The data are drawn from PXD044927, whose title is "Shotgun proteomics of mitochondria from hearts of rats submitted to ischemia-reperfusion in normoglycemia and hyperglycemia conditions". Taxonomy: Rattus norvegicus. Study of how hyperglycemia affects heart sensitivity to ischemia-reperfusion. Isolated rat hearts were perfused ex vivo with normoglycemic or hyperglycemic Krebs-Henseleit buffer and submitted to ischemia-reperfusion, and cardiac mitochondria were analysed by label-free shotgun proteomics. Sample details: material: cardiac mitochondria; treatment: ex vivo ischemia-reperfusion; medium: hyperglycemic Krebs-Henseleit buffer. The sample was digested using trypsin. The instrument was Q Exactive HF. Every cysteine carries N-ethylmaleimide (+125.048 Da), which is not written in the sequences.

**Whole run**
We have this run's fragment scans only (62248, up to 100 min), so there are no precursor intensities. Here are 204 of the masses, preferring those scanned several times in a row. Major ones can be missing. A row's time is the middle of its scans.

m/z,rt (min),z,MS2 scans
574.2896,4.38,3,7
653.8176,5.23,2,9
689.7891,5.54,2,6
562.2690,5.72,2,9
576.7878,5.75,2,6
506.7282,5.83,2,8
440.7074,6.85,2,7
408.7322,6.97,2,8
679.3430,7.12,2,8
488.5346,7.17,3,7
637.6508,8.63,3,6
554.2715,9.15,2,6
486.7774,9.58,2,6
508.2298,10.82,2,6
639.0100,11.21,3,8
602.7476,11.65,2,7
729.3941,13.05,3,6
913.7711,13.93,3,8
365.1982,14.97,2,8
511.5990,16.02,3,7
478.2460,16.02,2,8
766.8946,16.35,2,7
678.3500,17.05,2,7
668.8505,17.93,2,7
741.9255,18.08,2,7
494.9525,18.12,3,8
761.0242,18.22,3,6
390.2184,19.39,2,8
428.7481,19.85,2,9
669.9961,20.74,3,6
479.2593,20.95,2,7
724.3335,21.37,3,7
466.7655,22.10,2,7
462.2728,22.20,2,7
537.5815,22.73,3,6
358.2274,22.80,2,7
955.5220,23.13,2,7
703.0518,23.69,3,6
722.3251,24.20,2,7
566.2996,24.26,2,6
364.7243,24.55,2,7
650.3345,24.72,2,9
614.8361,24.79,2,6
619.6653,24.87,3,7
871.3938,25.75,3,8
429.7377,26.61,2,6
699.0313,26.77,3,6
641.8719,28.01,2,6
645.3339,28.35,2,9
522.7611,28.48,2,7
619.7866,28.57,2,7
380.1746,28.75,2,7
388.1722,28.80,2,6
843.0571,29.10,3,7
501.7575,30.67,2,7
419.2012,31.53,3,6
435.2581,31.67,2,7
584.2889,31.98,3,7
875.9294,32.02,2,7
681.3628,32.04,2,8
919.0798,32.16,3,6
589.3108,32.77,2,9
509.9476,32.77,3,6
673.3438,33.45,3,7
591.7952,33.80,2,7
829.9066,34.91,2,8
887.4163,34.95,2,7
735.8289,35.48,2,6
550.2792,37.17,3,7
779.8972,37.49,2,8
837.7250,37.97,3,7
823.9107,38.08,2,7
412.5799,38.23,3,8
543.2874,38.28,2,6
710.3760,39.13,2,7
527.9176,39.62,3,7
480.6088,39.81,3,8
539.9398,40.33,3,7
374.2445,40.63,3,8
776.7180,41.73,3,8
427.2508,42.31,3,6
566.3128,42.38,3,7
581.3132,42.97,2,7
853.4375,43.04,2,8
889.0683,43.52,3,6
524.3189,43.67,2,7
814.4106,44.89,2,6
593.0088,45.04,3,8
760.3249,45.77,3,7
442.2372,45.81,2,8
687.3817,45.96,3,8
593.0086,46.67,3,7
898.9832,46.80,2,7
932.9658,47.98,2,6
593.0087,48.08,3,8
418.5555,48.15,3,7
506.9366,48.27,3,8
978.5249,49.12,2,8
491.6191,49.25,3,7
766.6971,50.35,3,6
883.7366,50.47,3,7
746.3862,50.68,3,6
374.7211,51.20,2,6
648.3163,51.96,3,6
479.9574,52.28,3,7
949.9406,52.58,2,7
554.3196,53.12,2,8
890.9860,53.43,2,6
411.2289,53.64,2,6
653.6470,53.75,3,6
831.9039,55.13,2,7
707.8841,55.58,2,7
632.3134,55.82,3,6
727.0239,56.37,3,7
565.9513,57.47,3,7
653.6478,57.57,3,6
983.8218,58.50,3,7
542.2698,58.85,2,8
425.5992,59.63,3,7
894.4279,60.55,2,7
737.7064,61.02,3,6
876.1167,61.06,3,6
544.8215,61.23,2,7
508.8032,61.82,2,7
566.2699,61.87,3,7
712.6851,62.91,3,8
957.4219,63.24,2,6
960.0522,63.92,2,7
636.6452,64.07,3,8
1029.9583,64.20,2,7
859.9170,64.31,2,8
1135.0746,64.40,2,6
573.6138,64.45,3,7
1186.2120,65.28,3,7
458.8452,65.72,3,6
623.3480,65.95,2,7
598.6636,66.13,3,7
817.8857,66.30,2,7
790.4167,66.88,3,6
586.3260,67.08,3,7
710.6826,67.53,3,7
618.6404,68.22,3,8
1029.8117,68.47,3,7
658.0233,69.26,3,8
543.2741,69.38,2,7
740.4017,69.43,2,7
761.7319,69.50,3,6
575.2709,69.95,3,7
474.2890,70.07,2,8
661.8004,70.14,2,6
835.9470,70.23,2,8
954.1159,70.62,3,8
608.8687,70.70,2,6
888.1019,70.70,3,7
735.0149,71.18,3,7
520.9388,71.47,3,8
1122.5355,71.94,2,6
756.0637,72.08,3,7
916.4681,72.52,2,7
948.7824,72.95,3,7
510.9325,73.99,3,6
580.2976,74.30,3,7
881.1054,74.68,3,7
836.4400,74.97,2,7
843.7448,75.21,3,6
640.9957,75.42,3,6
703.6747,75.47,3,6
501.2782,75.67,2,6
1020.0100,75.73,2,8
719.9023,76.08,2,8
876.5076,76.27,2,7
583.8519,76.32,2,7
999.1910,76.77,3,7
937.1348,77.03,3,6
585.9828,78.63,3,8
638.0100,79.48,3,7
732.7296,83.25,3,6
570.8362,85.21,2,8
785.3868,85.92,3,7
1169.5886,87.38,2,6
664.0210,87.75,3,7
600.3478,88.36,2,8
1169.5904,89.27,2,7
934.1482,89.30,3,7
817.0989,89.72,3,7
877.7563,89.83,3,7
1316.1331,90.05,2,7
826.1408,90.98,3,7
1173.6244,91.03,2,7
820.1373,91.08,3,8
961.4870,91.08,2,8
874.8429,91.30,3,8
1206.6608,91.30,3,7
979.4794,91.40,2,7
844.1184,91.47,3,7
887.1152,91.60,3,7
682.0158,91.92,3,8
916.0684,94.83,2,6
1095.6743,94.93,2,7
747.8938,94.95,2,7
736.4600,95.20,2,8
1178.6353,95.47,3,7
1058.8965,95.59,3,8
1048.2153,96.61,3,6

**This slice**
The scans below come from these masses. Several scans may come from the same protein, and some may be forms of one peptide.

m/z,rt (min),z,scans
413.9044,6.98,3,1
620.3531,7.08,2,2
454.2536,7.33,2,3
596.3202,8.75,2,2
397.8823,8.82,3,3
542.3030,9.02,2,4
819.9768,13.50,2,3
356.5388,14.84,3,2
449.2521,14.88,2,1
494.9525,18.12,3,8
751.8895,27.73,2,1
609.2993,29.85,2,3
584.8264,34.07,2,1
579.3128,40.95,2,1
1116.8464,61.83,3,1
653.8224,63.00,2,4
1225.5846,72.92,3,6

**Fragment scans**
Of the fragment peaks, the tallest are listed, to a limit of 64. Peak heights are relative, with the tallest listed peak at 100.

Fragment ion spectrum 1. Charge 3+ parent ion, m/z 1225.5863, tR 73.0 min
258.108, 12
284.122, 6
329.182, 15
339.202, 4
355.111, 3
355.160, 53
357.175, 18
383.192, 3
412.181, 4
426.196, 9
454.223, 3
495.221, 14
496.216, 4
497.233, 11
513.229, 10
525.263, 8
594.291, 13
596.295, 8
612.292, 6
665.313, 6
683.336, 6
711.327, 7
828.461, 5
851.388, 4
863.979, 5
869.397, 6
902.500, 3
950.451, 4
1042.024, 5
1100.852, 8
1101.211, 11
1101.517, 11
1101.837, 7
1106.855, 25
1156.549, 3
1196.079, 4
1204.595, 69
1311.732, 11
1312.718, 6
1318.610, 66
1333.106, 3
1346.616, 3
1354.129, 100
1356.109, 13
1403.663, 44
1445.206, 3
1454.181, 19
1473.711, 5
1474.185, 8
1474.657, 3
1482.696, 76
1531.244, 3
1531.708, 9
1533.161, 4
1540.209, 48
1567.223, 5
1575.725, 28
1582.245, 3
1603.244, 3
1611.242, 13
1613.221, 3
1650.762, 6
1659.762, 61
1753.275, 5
Peaks accounted for: none made
Sequence: no reliable match

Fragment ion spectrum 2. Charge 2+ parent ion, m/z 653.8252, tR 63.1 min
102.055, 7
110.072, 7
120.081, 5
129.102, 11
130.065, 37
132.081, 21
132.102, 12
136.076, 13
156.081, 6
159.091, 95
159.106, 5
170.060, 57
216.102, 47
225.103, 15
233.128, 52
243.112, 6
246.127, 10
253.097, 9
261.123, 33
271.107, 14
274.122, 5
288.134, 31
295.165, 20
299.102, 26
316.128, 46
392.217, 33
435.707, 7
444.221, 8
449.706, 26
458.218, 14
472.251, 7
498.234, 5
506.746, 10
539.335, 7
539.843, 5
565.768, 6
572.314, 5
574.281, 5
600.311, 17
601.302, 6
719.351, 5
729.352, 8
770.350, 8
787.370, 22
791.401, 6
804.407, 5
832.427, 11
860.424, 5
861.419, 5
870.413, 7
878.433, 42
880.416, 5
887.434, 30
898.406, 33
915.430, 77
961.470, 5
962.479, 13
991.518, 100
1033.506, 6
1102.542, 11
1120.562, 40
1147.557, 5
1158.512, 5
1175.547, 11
Peaks accounted for: 102.055 Imm-E, 132.102 y1, 136.076 Imm-Y, 159.091 Imm-W, 233.128 int PY-28, 261.123 int PY, 288.134 a2, 295.165 y2, 316.128 b2, 392.217 y3, 449.706 b7-17(2+), 458.218 b7(2+), 472.251 int LSRD, 498.234 b4-18, 506.746 b8(2+), 770.350 b6-17, 787.370 b6, 791.401 y6, 860.424 y7-18, 878.433 y7, 887.434 a7, 898.406 b7-17, 915.430 b7, 991.518 y8, 1102.542 y9-18, 1120.562 y9, 1147.557 a9, 1158.512 b9-17, 1175.547 b9
Sequence: WELSRDQPYL
P(correct): 99%
From: NADH dehydrogenase [ubiquinone] 1 alpha subcomplex subunit 7 (Ndufa7, F7FE81)

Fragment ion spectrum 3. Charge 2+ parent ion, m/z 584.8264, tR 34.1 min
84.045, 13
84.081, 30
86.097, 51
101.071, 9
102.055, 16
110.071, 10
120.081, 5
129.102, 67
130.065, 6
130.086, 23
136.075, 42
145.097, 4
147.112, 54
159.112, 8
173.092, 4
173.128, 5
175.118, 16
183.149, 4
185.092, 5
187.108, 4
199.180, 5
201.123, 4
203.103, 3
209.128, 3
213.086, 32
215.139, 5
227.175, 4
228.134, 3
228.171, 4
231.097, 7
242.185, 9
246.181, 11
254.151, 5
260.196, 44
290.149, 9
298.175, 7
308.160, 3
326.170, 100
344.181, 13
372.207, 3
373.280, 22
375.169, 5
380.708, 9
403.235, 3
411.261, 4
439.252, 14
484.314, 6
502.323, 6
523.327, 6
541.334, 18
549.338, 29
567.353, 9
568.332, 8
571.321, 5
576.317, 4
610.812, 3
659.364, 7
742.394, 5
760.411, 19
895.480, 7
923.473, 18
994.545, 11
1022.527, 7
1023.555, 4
Peaks accounted for: 84.045 Imm-Q-17, 84.081 Imm-K-17, 86.097 Imm-L/I, 101.071 Imm-Q, 120.081 Imm-F, 129.102 y1-18, 130.086 y1-17, 136.075 Imm-Y, 147.112 y1, 228.171 y2-18, 246.181 y2, 380.708 b6(2+), 576.317 parent-17(2+), 659.364 b5, 742.394 b6-18, 760.411 b6, 895.480 a7, 923.473 b7, 994.545 y8-18
Sequence: RFQINTYVK
P(correct): 99%
From: Lysosome membrane protein 2 (Scarb2, P27615)

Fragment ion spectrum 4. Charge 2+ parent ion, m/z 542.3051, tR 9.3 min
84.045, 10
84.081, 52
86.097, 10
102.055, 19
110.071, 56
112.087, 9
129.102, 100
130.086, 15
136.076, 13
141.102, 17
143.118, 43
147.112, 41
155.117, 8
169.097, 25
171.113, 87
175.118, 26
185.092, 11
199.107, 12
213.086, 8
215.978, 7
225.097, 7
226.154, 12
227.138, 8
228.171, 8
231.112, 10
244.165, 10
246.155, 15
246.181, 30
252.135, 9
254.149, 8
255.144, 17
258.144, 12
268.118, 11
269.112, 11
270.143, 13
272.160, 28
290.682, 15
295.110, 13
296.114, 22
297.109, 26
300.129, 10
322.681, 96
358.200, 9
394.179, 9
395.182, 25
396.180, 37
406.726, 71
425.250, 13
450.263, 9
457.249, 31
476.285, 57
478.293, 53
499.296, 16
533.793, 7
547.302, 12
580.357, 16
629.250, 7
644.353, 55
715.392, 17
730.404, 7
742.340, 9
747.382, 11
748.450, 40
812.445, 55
Peaks accounted for: 84.081 Imm-K-17, 112.087 Imm-R-17, 143.118 a2, 171.113 b2, 175.118 y1, 244.165 a3, 252.135 int TPA-18, 254.149 b3-18, 270.143 int TPA, 272.160 b3, 290.682 y5-64(2+), 322.681 y5(2+), 358.200 y6(2+), 406.726 y7(2+), 425.250 y8-64(2+), 457.249 y8(2+), 533.793 parent-17(2+), 547.302 y4, 580.357 y5-64, 644.353 y5, 715.392 y6, 748.450 y7-64, 812.445 y7
Sequence: AVTPAPPM[Oxidation]KR
P(correct): 99%
From: NADH dehydrogenase [ubiquinone] 1 alpha subcomplex subunit 7 (Ndufa7, F7FE81)

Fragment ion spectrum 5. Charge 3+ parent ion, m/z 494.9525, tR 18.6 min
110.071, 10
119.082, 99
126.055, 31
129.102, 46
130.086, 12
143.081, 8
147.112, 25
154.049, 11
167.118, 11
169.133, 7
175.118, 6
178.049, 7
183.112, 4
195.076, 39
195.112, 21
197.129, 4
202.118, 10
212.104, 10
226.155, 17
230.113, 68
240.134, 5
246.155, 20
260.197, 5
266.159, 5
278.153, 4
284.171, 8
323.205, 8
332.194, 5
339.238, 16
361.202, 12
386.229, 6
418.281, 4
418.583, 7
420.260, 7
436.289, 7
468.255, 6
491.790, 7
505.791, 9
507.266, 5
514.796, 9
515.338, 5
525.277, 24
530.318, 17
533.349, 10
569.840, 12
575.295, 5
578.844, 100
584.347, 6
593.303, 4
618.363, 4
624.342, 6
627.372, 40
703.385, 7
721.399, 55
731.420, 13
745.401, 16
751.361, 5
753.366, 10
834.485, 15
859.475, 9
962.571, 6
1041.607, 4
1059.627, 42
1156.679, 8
Peaks accounted for: 110.071 Imm-H, 129.102 y1-18, 130.086 y1-17, 147.112 y1, 167.118 int PP-28, 169.133 int PV-28, 195.112 int PP, 197.129 int PV, 202.118 a2, 212.104 b2-18, 226.155 int PK, 230.113 b2, 266.159 y2-18, 284.171 y2, 323.205 int PPK, 339.238 int PKL, 361.202 y7(2+), 386.229 y11(3+), 418.583 y12(3+), 420.260 int PPPK, 436.289 int PPKL, 468.255 y4, 507.266 y5-18, 525.277 y5, 530.318 y10(2+), 569.840 y11-18(2+), 575.295 int PVGPSH, 578.844 y11(2+), 618.363 y12-18(2+), 624.342 y6, 627.372 y12(2+), 703.385 y7-18, 721.399 y7, 834.485 y8, 962.571 y9, 1059.627 y10, 1156.679 y11
Sequence: TQPPPKLPVGPSHK
P(correct): 99%
From: NADH dehydrogenase [ubiquinone] 1 alpha subcomplex subunit 7 (Ndufa7, F7FE81)

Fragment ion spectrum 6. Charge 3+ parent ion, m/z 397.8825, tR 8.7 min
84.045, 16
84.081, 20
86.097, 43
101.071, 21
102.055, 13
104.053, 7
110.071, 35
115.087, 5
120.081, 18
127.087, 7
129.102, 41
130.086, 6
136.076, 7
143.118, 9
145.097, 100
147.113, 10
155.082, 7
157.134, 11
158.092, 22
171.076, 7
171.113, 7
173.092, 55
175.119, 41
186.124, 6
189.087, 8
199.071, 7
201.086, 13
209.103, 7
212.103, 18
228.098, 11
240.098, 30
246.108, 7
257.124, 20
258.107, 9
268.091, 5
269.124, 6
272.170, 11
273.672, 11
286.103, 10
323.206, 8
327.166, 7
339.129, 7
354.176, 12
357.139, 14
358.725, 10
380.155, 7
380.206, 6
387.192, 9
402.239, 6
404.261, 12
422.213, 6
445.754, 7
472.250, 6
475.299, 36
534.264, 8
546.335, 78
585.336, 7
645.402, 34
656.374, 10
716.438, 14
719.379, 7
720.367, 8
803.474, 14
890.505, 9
Peaks accounted for: 84.045 Imm-E-18, 84.081 Imm-K-17, 102.055 Imm-E, 143.118 int AV-28, 145.097 a2, 155.082 b2-18, 158.092 y1-17, 171.113 int AV, 173.092 b2, 175.119 y1, 201.086 int AE, 228.098 int SSA-18, 246.108 int SSA, 273.672 y5(2+), 323.206 y6(2+), 358.725 y7(2+), 402.239 y8(2+), 404.261 y3, 445.754 y9(2+), 475.299 y4, 546.335 y5, 645.402 y6, 716.438 y7, 803.474 y8, 890.505 y9
Sequence: TAESSAVAATKR
P(correct): 99%
From: NADH dehydrogenase [ubiquinone] 1 alpha subcomplex subunit 7 (Ndufa7, F7FE81)

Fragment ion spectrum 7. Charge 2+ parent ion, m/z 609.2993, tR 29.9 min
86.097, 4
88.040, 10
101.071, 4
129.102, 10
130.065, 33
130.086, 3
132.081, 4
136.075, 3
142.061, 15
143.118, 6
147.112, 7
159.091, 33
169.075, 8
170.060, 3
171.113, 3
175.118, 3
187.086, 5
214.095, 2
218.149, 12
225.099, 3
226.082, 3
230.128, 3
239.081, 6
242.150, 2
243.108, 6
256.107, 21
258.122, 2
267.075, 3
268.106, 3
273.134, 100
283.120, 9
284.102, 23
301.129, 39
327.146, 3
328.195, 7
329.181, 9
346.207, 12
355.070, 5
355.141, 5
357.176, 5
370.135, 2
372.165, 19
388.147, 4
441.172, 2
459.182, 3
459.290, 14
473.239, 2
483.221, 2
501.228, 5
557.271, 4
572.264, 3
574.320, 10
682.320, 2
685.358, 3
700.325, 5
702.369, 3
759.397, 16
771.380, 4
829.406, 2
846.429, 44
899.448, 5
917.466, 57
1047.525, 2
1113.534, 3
Peaks accounted for: 86.097 Imm-L/I, 88.040 Imm-D, 101.071 Imm-Q, 129.102 y1-18, 130.086 y1-17, 147.112 y1, 159.091 Imm-W, 218.149 y2, 230.128 int WA-28, 242.150 int LQ, 258.122 int WA, 273.134 a2, 283.120 b2-18, 284.102 b2-17, 301.129 b2, 328.195 y3-18, 329.181 y3-17, 346.207 y3, 355.141 b3-17, 357.176 int QDL, 372.165 b3, 388.147 int SGQD, 459.290 y4, 574.320 y5, 702.369 y6, 759.397 y7, 829.406 y8-17, 846.429 y8, 899.448 y9-18, 917.466 y9
Sequence: NWASGQDLQAK
P(correct): 99%
From: NADH dehydrogenase [ubiquinone] 1 alpha subcomplex subunit 7 (Ndufa7, F7FE81)

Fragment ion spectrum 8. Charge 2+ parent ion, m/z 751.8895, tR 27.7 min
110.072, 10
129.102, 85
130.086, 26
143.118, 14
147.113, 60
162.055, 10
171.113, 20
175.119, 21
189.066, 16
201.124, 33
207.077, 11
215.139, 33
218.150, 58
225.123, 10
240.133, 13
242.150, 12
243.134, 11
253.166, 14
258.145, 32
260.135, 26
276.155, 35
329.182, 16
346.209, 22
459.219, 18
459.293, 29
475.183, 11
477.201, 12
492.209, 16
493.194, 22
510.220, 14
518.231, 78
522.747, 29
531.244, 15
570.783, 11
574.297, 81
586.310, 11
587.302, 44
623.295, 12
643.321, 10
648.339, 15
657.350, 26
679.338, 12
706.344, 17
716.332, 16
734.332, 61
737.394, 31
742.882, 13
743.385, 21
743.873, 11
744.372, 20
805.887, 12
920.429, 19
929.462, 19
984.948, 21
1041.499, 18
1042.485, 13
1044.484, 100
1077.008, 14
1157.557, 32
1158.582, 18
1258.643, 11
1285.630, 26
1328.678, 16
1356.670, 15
Against scan 7, the neutral mass is about 285.18 Da heavier. The peaks in common include that scan's y1, y2, y3 and y4. Moved by the same mass: scan 7's b2 to 586.310 (b4 here), b3 to 657.350 (b5 here).
Peaks accounted for: 129.102 y1-18, 130.086 y1-17, 147.113 y1, 201.124 y2-17, 218.150 y2, 253.166 b2-17, 329.182 y3-17, 346.209 y3, 459.293 y4, 522.747 b9(2+), 570.783 b10-17(2+), 586.310 b4, 643.321 b11(2+), 657.350 b5, 742.882 parent-18(2+), 743.385 parent-17(2+), 744.372 b6, 929.462 b8, 1044.484 b9, 1285.630 b11, 1328.678 a12, 1356.670 b12
Sequence: LRNW[Oxidation]ASGQDLQAK
P(correct): 75%
From: NADH dehydrogenase [ubiquinone] 1 alpha subcomplex subunit 7 (Ndufa7, F7FE81), if the peptide is right

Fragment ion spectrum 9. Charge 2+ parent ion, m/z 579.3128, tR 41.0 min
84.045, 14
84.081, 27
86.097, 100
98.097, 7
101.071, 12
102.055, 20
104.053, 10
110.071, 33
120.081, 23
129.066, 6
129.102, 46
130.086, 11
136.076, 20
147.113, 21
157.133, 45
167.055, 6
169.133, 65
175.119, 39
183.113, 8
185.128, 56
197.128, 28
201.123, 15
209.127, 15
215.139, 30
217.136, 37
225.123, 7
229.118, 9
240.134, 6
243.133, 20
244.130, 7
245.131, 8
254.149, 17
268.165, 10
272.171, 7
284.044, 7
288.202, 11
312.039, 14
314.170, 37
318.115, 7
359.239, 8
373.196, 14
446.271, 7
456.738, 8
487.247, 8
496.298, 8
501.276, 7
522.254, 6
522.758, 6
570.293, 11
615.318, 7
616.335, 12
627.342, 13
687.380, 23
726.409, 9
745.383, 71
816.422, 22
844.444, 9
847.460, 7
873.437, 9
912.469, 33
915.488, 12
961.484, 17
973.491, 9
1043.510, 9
Peaks accounted for: 84.045 Imm-E-18, 86.097 Imm-L/I, 102.055 Imm-E, 157.133 a2, 175.119 y1, 185.128 b2, 314.170 b3, 373.196 y7(2+), 446.271 y4, 487.247 y9(2+), 745.383 y7, 844.444 y8, 912.469 b9, 973.491 y9
Sequence: ALEVPSDVTAR
P(correct): 85%
Could also be: ELVEAQELAR, 5%
From: Growth factor receptor-bound protein 14 (Grb14, O88900)

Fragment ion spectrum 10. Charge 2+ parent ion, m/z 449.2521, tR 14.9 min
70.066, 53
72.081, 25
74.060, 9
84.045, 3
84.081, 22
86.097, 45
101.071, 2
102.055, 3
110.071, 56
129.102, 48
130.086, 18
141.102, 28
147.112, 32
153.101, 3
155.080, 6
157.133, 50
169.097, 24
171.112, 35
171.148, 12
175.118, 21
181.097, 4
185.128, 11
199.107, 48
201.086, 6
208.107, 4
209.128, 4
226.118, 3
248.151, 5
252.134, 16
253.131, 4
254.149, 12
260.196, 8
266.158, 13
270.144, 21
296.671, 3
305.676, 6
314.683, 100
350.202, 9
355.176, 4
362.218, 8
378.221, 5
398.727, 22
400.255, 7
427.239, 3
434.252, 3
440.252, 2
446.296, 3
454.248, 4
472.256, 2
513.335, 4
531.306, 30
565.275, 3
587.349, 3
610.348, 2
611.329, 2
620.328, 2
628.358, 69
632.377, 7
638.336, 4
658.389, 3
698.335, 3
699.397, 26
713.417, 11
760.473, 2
Peaks accounted for: 70.066 Imm-P, 74.060 a1, 84.081 Imm-K-17, 141.102 int PA-28, 169.097 int PA, 171.112 a2, 175.118 y1, 181.097 b2-18, 199.107 b2, 252.134 b3-18, 266.158 y4(2+), 270.144 b3, 314.683 y5(2+), 350.202 y6(2+), 398.727 y7(2+), 434.252 y3, 454.248 int PPMK, 531.306 y4, 611.329 y5-17, 628.358 y5, 699.397 y6
Sequence: TPAPPMKR
P(correct): 99%
From: NADH dehydrogenase [ubiquinone] 1 alpha subcomplex subunit 7 (Ndufa7, F7FE81)

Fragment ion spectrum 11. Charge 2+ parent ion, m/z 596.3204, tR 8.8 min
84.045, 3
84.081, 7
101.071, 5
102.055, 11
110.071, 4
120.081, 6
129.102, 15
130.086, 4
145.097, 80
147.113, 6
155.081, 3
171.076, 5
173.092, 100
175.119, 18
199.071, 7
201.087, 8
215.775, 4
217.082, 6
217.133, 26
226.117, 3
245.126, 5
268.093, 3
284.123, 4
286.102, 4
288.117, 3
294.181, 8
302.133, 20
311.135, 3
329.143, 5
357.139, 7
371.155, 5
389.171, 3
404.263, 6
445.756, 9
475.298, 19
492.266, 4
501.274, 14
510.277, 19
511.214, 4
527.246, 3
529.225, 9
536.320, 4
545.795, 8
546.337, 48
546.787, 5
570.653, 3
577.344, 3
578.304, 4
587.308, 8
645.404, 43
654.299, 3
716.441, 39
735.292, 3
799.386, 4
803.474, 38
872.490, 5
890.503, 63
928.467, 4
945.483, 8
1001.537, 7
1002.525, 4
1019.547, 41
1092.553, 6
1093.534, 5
Same neutral mass as scan 6, at another charge and at about the same time. Shared peaks include scan 6's y3, y4, y5, y6, y7, y8, y9 and y9(2+).
Peaks accounted for: 84.045 Imm-E-18, 84.081 Imm-K-17, 102.055 Imm-E, 145.097 a2, 155.081 b2-18, 173.092 b2, 175.119 y1, 199.071 int ES-18, 201.087 int AE, 217.082 int ES, 284.123 b3-18, 288.117 int AES, 302.133 b3, 371.155 b4-18, 389.171 b4, 404.263 y3, 445.756 y9(2+), 475.298 y4, 501.274 y10-18(2+), 510.277 y10(2+), 529.225 b6-18, 545.795 y11(2+), 546.337 y5, 645.404 y6, 716.441 y7, 803.474 y8, 872.490 y9-18, 890.503 y9, 1001.537 y10-18, 1002.525 y10-17, 1019.547 y10
Sequence: TAESSAVAATKR
P(correct): 99%
From: NADH dehydrogenase [ubiquinone] 1 alpha subcomplex subunit 7 (Ndufa7, F7FE81)

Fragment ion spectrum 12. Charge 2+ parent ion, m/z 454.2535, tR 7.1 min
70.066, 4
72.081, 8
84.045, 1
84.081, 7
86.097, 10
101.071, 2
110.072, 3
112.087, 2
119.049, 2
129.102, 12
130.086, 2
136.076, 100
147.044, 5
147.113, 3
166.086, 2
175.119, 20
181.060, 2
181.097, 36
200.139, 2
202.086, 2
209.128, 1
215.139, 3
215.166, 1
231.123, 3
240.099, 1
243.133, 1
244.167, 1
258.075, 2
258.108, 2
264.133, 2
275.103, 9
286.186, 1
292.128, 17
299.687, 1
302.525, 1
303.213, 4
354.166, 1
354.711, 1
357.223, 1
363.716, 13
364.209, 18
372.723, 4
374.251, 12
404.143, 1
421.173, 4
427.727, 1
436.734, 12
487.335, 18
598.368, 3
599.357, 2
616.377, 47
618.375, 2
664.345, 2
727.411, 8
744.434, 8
Peaks accounted for: 84.045 Imm-E-18, 84.081 Imm-K-17, 86.097 Imm-L/I, 101.071 Imm-Q, 112.087 Imm-R-17, 136.076 Imm-Y, 175.119 y1, 200.139 int AK, 215.139 int EI-28, 240.099 int QE-18, 243.133 int EI, 244.167 y4(2+), 258.108 int QE, 264.133 a2, 275.103 b2-17, 286.186 y2-17, 292.128 b2, 299.687 y5-18(2+), 303.213 y2, 357.223 y3-17, 363.716 y6-18(2+), 364.209 y6-17(2+), 372.723 y6(2+), 374.251 y3, 404.143 b3-17, 421.173 b3, 487.335 y4, 598.368 y5-18, 599.357 y5-17, 616.377 y5, 727.411 y6-17, 744.434 y6
Sequence: YQEIAKR
P(correct): 99%
From: NADH dehydrogenase [ubiquinone] 1 alpha subcomplex subunit 7 (Ndufa7, F7FE81)

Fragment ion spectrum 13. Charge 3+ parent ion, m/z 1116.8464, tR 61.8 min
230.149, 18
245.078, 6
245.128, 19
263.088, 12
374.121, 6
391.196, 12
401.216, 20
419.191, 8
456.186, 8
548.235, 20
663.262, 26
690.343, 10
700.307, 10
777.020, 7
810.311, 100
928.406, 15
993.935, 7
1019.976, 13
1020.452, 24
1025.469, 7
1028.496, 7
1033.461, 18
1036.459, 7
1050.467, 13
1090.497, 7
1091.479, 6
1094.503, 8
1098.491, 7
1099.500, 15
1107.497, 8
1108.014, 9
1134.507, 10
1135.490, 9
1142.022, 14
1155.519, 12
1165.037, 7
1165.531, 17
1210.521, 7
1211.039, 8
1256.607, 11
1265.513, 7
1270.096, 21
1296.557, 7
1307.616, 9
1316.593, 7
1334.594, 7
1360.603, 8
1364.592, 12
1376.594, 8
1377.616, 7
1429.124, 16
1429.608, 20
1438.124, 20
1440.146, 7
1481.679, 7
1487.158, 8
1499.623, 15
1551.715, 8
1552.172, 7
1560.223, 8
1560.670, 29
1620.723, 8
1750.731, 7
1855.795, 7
Peaks accounted for: 230.149 b2, 245.078 y2-18, 245.128 int PF, 263.088 y2, 374.121 y3-18, 419.191 int PTGY, 456.186 int PWGD, 548.235 int PTGYE, 663.262 int PTGYED, 700.307 int PFPWGD, 810.311 y7, 1020.452 y9, 1099.500 b19-17(2+), 1108.014 b19(2+), 1134.507 y10, 1165.037 b20(2+), 1165.531 b20(2+) 13C, 1210.521 y21(2+), 1265.513 y11, 1270.096 b22(2+), 1296.557 y23(2+), 1429.124 y25-18(2+), 1429.608 y25-17(2+), 1438.124 y25(2+), 1499.623 y13, 1750.731 y15
Sequence: TKPFPWGDGNHTLFHNPHMNPLPTGYEDE
P(correct): 90%
From: Cytochrome c oxidase subunit 6A1, mitochondrial (Cox6a1, P10818)

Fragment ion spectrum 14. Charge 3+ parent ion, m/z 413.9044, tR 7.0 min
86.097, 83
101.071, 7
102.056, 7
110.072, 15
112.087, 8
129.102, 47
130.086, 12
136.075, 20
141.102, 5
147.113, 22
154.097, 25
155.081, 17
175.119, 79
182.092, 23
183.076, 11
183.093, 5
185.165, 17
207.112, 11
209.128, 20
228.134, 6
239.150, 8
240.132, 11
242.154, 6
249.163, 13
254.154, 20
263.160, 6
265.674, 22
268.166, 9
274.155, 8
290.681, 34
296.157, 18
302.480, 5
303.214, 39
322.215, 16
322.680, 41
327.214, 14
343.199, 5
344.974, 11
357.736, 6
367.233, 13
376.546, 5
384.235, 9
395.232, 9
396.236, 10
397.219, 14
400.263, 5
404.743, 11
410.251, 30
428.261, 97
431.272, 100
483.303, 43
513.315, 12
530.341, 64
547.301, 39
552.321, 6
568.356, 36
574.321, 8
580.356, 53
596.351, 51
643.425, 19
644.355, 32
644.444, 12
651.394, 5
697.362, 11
Against scan 4, the neutral mass is about 156.10 Da heavier. Recurring here: scan 4's y1, y4, y5 and y5(2+). Shifted by that mass: scan 4's b2 to 327.214 (b3 here), b3 to 428.261 (b4 here).
Peaks accounted for: 112.087 Imm-R-17, 175.119 y1, 242.154 y4-64(2+), 254.154 b5-18(2+), 263.160 b5(2+), 274.155 y4(2+), 290.681 y5-64(2+), 303.214 y2, 322.680 y5(2+), 327.214 b3, 400.263 a4, 410.251 b4-18, 428.261 b4, 483.303 y4-64, 547.301 y4, 568.356 a6, 580.356 y5-64, 596.351 b6, 644.355 y5, 651.394 y6-64
Sequence: RAVTPAPPM[Oxidation]KR
P(correct): 99%
From: NADH dehydrogenase [ubiquinone] 1 alpha subcomplex subunit 7 (Ndufa7, F7FE81)

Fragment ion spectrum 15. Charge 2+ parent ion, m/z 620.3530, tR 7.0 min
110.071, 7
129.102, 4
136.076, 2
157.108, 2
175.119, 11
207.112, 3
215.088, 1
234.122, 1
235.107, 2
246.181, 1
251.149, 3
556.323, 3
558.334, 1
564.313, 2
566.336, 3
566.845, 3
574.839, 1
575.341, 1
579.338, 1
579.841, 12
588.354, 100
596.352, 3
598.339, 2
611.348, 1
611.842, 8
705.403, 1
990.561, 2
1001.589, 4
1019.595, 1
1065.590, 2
Peaks accounted for: 157.108 y1-18, 175.119 y1, 588.354 parent-64(2+), 596.352 b6, 611.348 parent-18(2+), 611.842 parent-17(2+), 1001.589 b10-64, 1019.595 y10-64, 1065.590 b10
Sequence: RAVTPAPPM[Oxidation]KR
P(correct): 60%
From: NADH dehydrogenase [ubiquinone] 1 alpha subcomplex subunit 7 (Ndufa7, F7FE81), if the peptide is right

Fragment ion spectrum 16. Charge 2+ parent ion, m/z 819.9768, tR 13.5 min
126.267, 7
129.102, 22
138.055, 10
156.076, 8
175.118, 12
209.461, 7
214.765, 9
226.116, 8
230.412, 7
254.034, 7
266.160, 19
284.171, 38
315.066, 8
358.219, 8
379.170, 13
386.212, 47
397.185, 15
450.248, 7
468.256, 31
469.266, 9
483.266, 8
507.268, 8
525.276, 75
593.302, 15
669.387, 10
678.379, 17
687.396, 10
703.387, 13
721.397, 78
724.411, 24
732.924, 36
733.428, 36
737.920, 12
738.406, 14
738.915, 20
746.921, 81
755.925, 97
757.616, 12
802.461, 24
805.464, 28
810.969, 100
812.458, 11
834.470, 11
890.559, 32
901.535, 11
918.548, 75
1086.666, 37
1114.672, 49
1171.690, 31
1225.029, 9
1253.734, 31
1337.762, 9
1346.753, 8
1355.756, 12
Relative to scan 5, the neutral mass is about 156.10 Da heavier. Shared peaks include scan 5's y2, y4, y5 and y7. Moved by the same mass: that scan's b2 to 386.212 (b3 here).
Peaks accounted for: 129.102 y1-18, 226.116 int QP, 266.160 y2-18, 284.171 y2, 358.219 a3, 379.170 int GPSH, 386.212 b3, 450.248 y4-18, 468.256 y4, 483.266 b4, 507.268 y5-18, 525.276 y5, 669.387 b13-18(2+), 703.387 y7-18, 721.397 y7, 732.924 y14-18(2+), 733.428 y14-18(2+) 13C, 737.920 b14-18(2+), 738.406 b14-17(2+), 746.921 b14(2+), 805.464 b7, 810.969 parent-18(2+), 890.559 a8, 918.548 b8, 1114.672 b10, 1171.690 b11, 1253.734 y12, 1337.762 b13-18
Sequence: RTQPPPKLPVGPSHK
P(correct): 99%
From: NADH dehydrogenase [ubiquinone] 1 alpha subcomplex subunit 7 (Ndufa7, F7FE81)

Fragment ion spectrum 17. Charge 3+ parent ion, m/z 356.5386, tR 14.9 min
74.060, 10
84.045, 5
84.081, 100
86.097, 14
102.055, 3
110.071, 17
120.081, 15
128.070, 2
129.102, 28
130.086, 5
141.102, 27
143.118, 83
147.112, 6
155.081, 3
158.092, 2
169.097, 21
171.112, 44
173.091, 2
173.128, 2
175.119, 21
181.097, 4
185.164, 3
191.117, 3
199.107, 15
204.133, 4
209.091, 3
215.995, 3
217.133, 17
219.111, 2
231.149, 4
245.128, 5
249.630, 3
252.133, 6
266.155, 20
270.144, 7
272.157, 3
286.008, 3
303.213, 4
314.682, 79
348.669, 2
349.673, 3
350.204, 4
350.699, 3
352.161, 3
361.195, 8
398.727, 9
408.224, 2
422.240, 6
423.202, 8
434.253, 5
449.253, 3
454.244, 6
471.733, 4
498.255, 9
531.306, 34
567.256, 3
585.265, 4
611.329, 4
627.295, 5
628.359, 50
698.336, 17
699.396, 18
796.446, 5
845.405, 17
Relative to scan 4, this peptide measures about 16.00 Da lighter. Recurring here: that scan's b2, b3 and y1. Moved by the same mass, divided by the ion's charge: that scan's y4 to 531.306, y5 to 628.359, y5(2+) to 314.682, y6 to 699.396, y6(2+) to 350.204.
Peaks accounted for: 74.060 Imm-T, 84.081 Imm-K-17, 141.102 int PA-28, 143.118 a2, 158.092 y1-17, 169.097 int PA, 171.112 b2, 175.119 y1, 181.097 int TP-18, 199.107 int TP, 252.133 int TPA-18, 266.155 y4(2+), 270.144 int TPA, 272.157 b3, 303.213 y2, 314.682 y5(2+), 350.204 y6(2+), 398.727 y7(2+), 422.240 b5-18, 434.253 y3, 449.253 y8(2+), 454.244 int PPMK, 531.306 y4, 611.329 y5-17, 628.359 y5, 699.396 y6, 796.446 y7
Sequence: AVTPAPPMKR
P(correct): 99%
From: NADH dehydrogenase [ubiquinone] 1 alpha subcomplex subunit 7 (Ndufa7, F7FE81)
Likely also present: KPFAEHWR, charge 3, m/z 357.52; its peaks: 361.195 y2, 498.255 y3, 627.295 y4, 698.336 y5, 845.405 y6

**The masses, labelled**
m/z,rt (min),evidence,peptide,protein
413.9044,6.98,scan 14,RAVTPAPPM[Oxidation]KR,Ndufa7
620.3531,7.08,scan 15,RAVTPAPPM[Oxidation]KR (uncertain),"Ndufa7, if the peptide is right"
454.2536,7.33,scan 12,YQEIAKR,Ndufa7
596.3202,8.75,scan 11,TAESSAVAATKR,Ndufa7
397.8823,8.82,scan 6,TAESSAVAATKR,Ndufa7
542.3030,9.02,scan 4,AVTPAPPM[Oxidation]KR,Ndufa7
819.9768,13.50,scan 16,RTQPPPKLPVGPSHK,Ndufa7
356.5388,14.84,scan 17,AVTPAPPMKR,Ndufa7
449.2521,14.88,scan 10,TPAPPMKR,Ndufa7
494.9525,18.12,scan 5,TQPPPKLPVGPSHK,Ndufa7
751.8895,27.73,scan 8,LRNW[Oxidation]ASGQDLQAK (uncertain),"Ndufa7, if the peptide is right"
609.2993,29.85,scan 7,NWASGQDLQAK,Ndufa7
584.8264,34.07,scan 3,RFQINTYVK,Scarb2
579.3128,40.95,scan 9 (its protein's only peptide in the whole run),ALEVPSDVTAR,Grb14 (rests on one peptide)
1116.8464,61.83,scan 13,TKPFPWGDGNHTLFHNPHMNPLPTGYEDE,Cox6a1
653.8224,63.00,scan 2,WELSRDQPYL,Ndufa7
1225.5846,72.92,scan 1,unlabelled,-

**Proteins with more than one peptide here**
- Scans 2, 4, 5, 6, 7, 10, 11, 12, 14, 16 and 17: 9 peptides of NADH dehydrogenase [ubiquinone] 1 alpha subcomplex subunit 7 (Ndufa7, F7FE81). These scans cover residues 13-23, 28-48 and 81-112 of its 112 residues. Scans 8 and 15 may belong here too.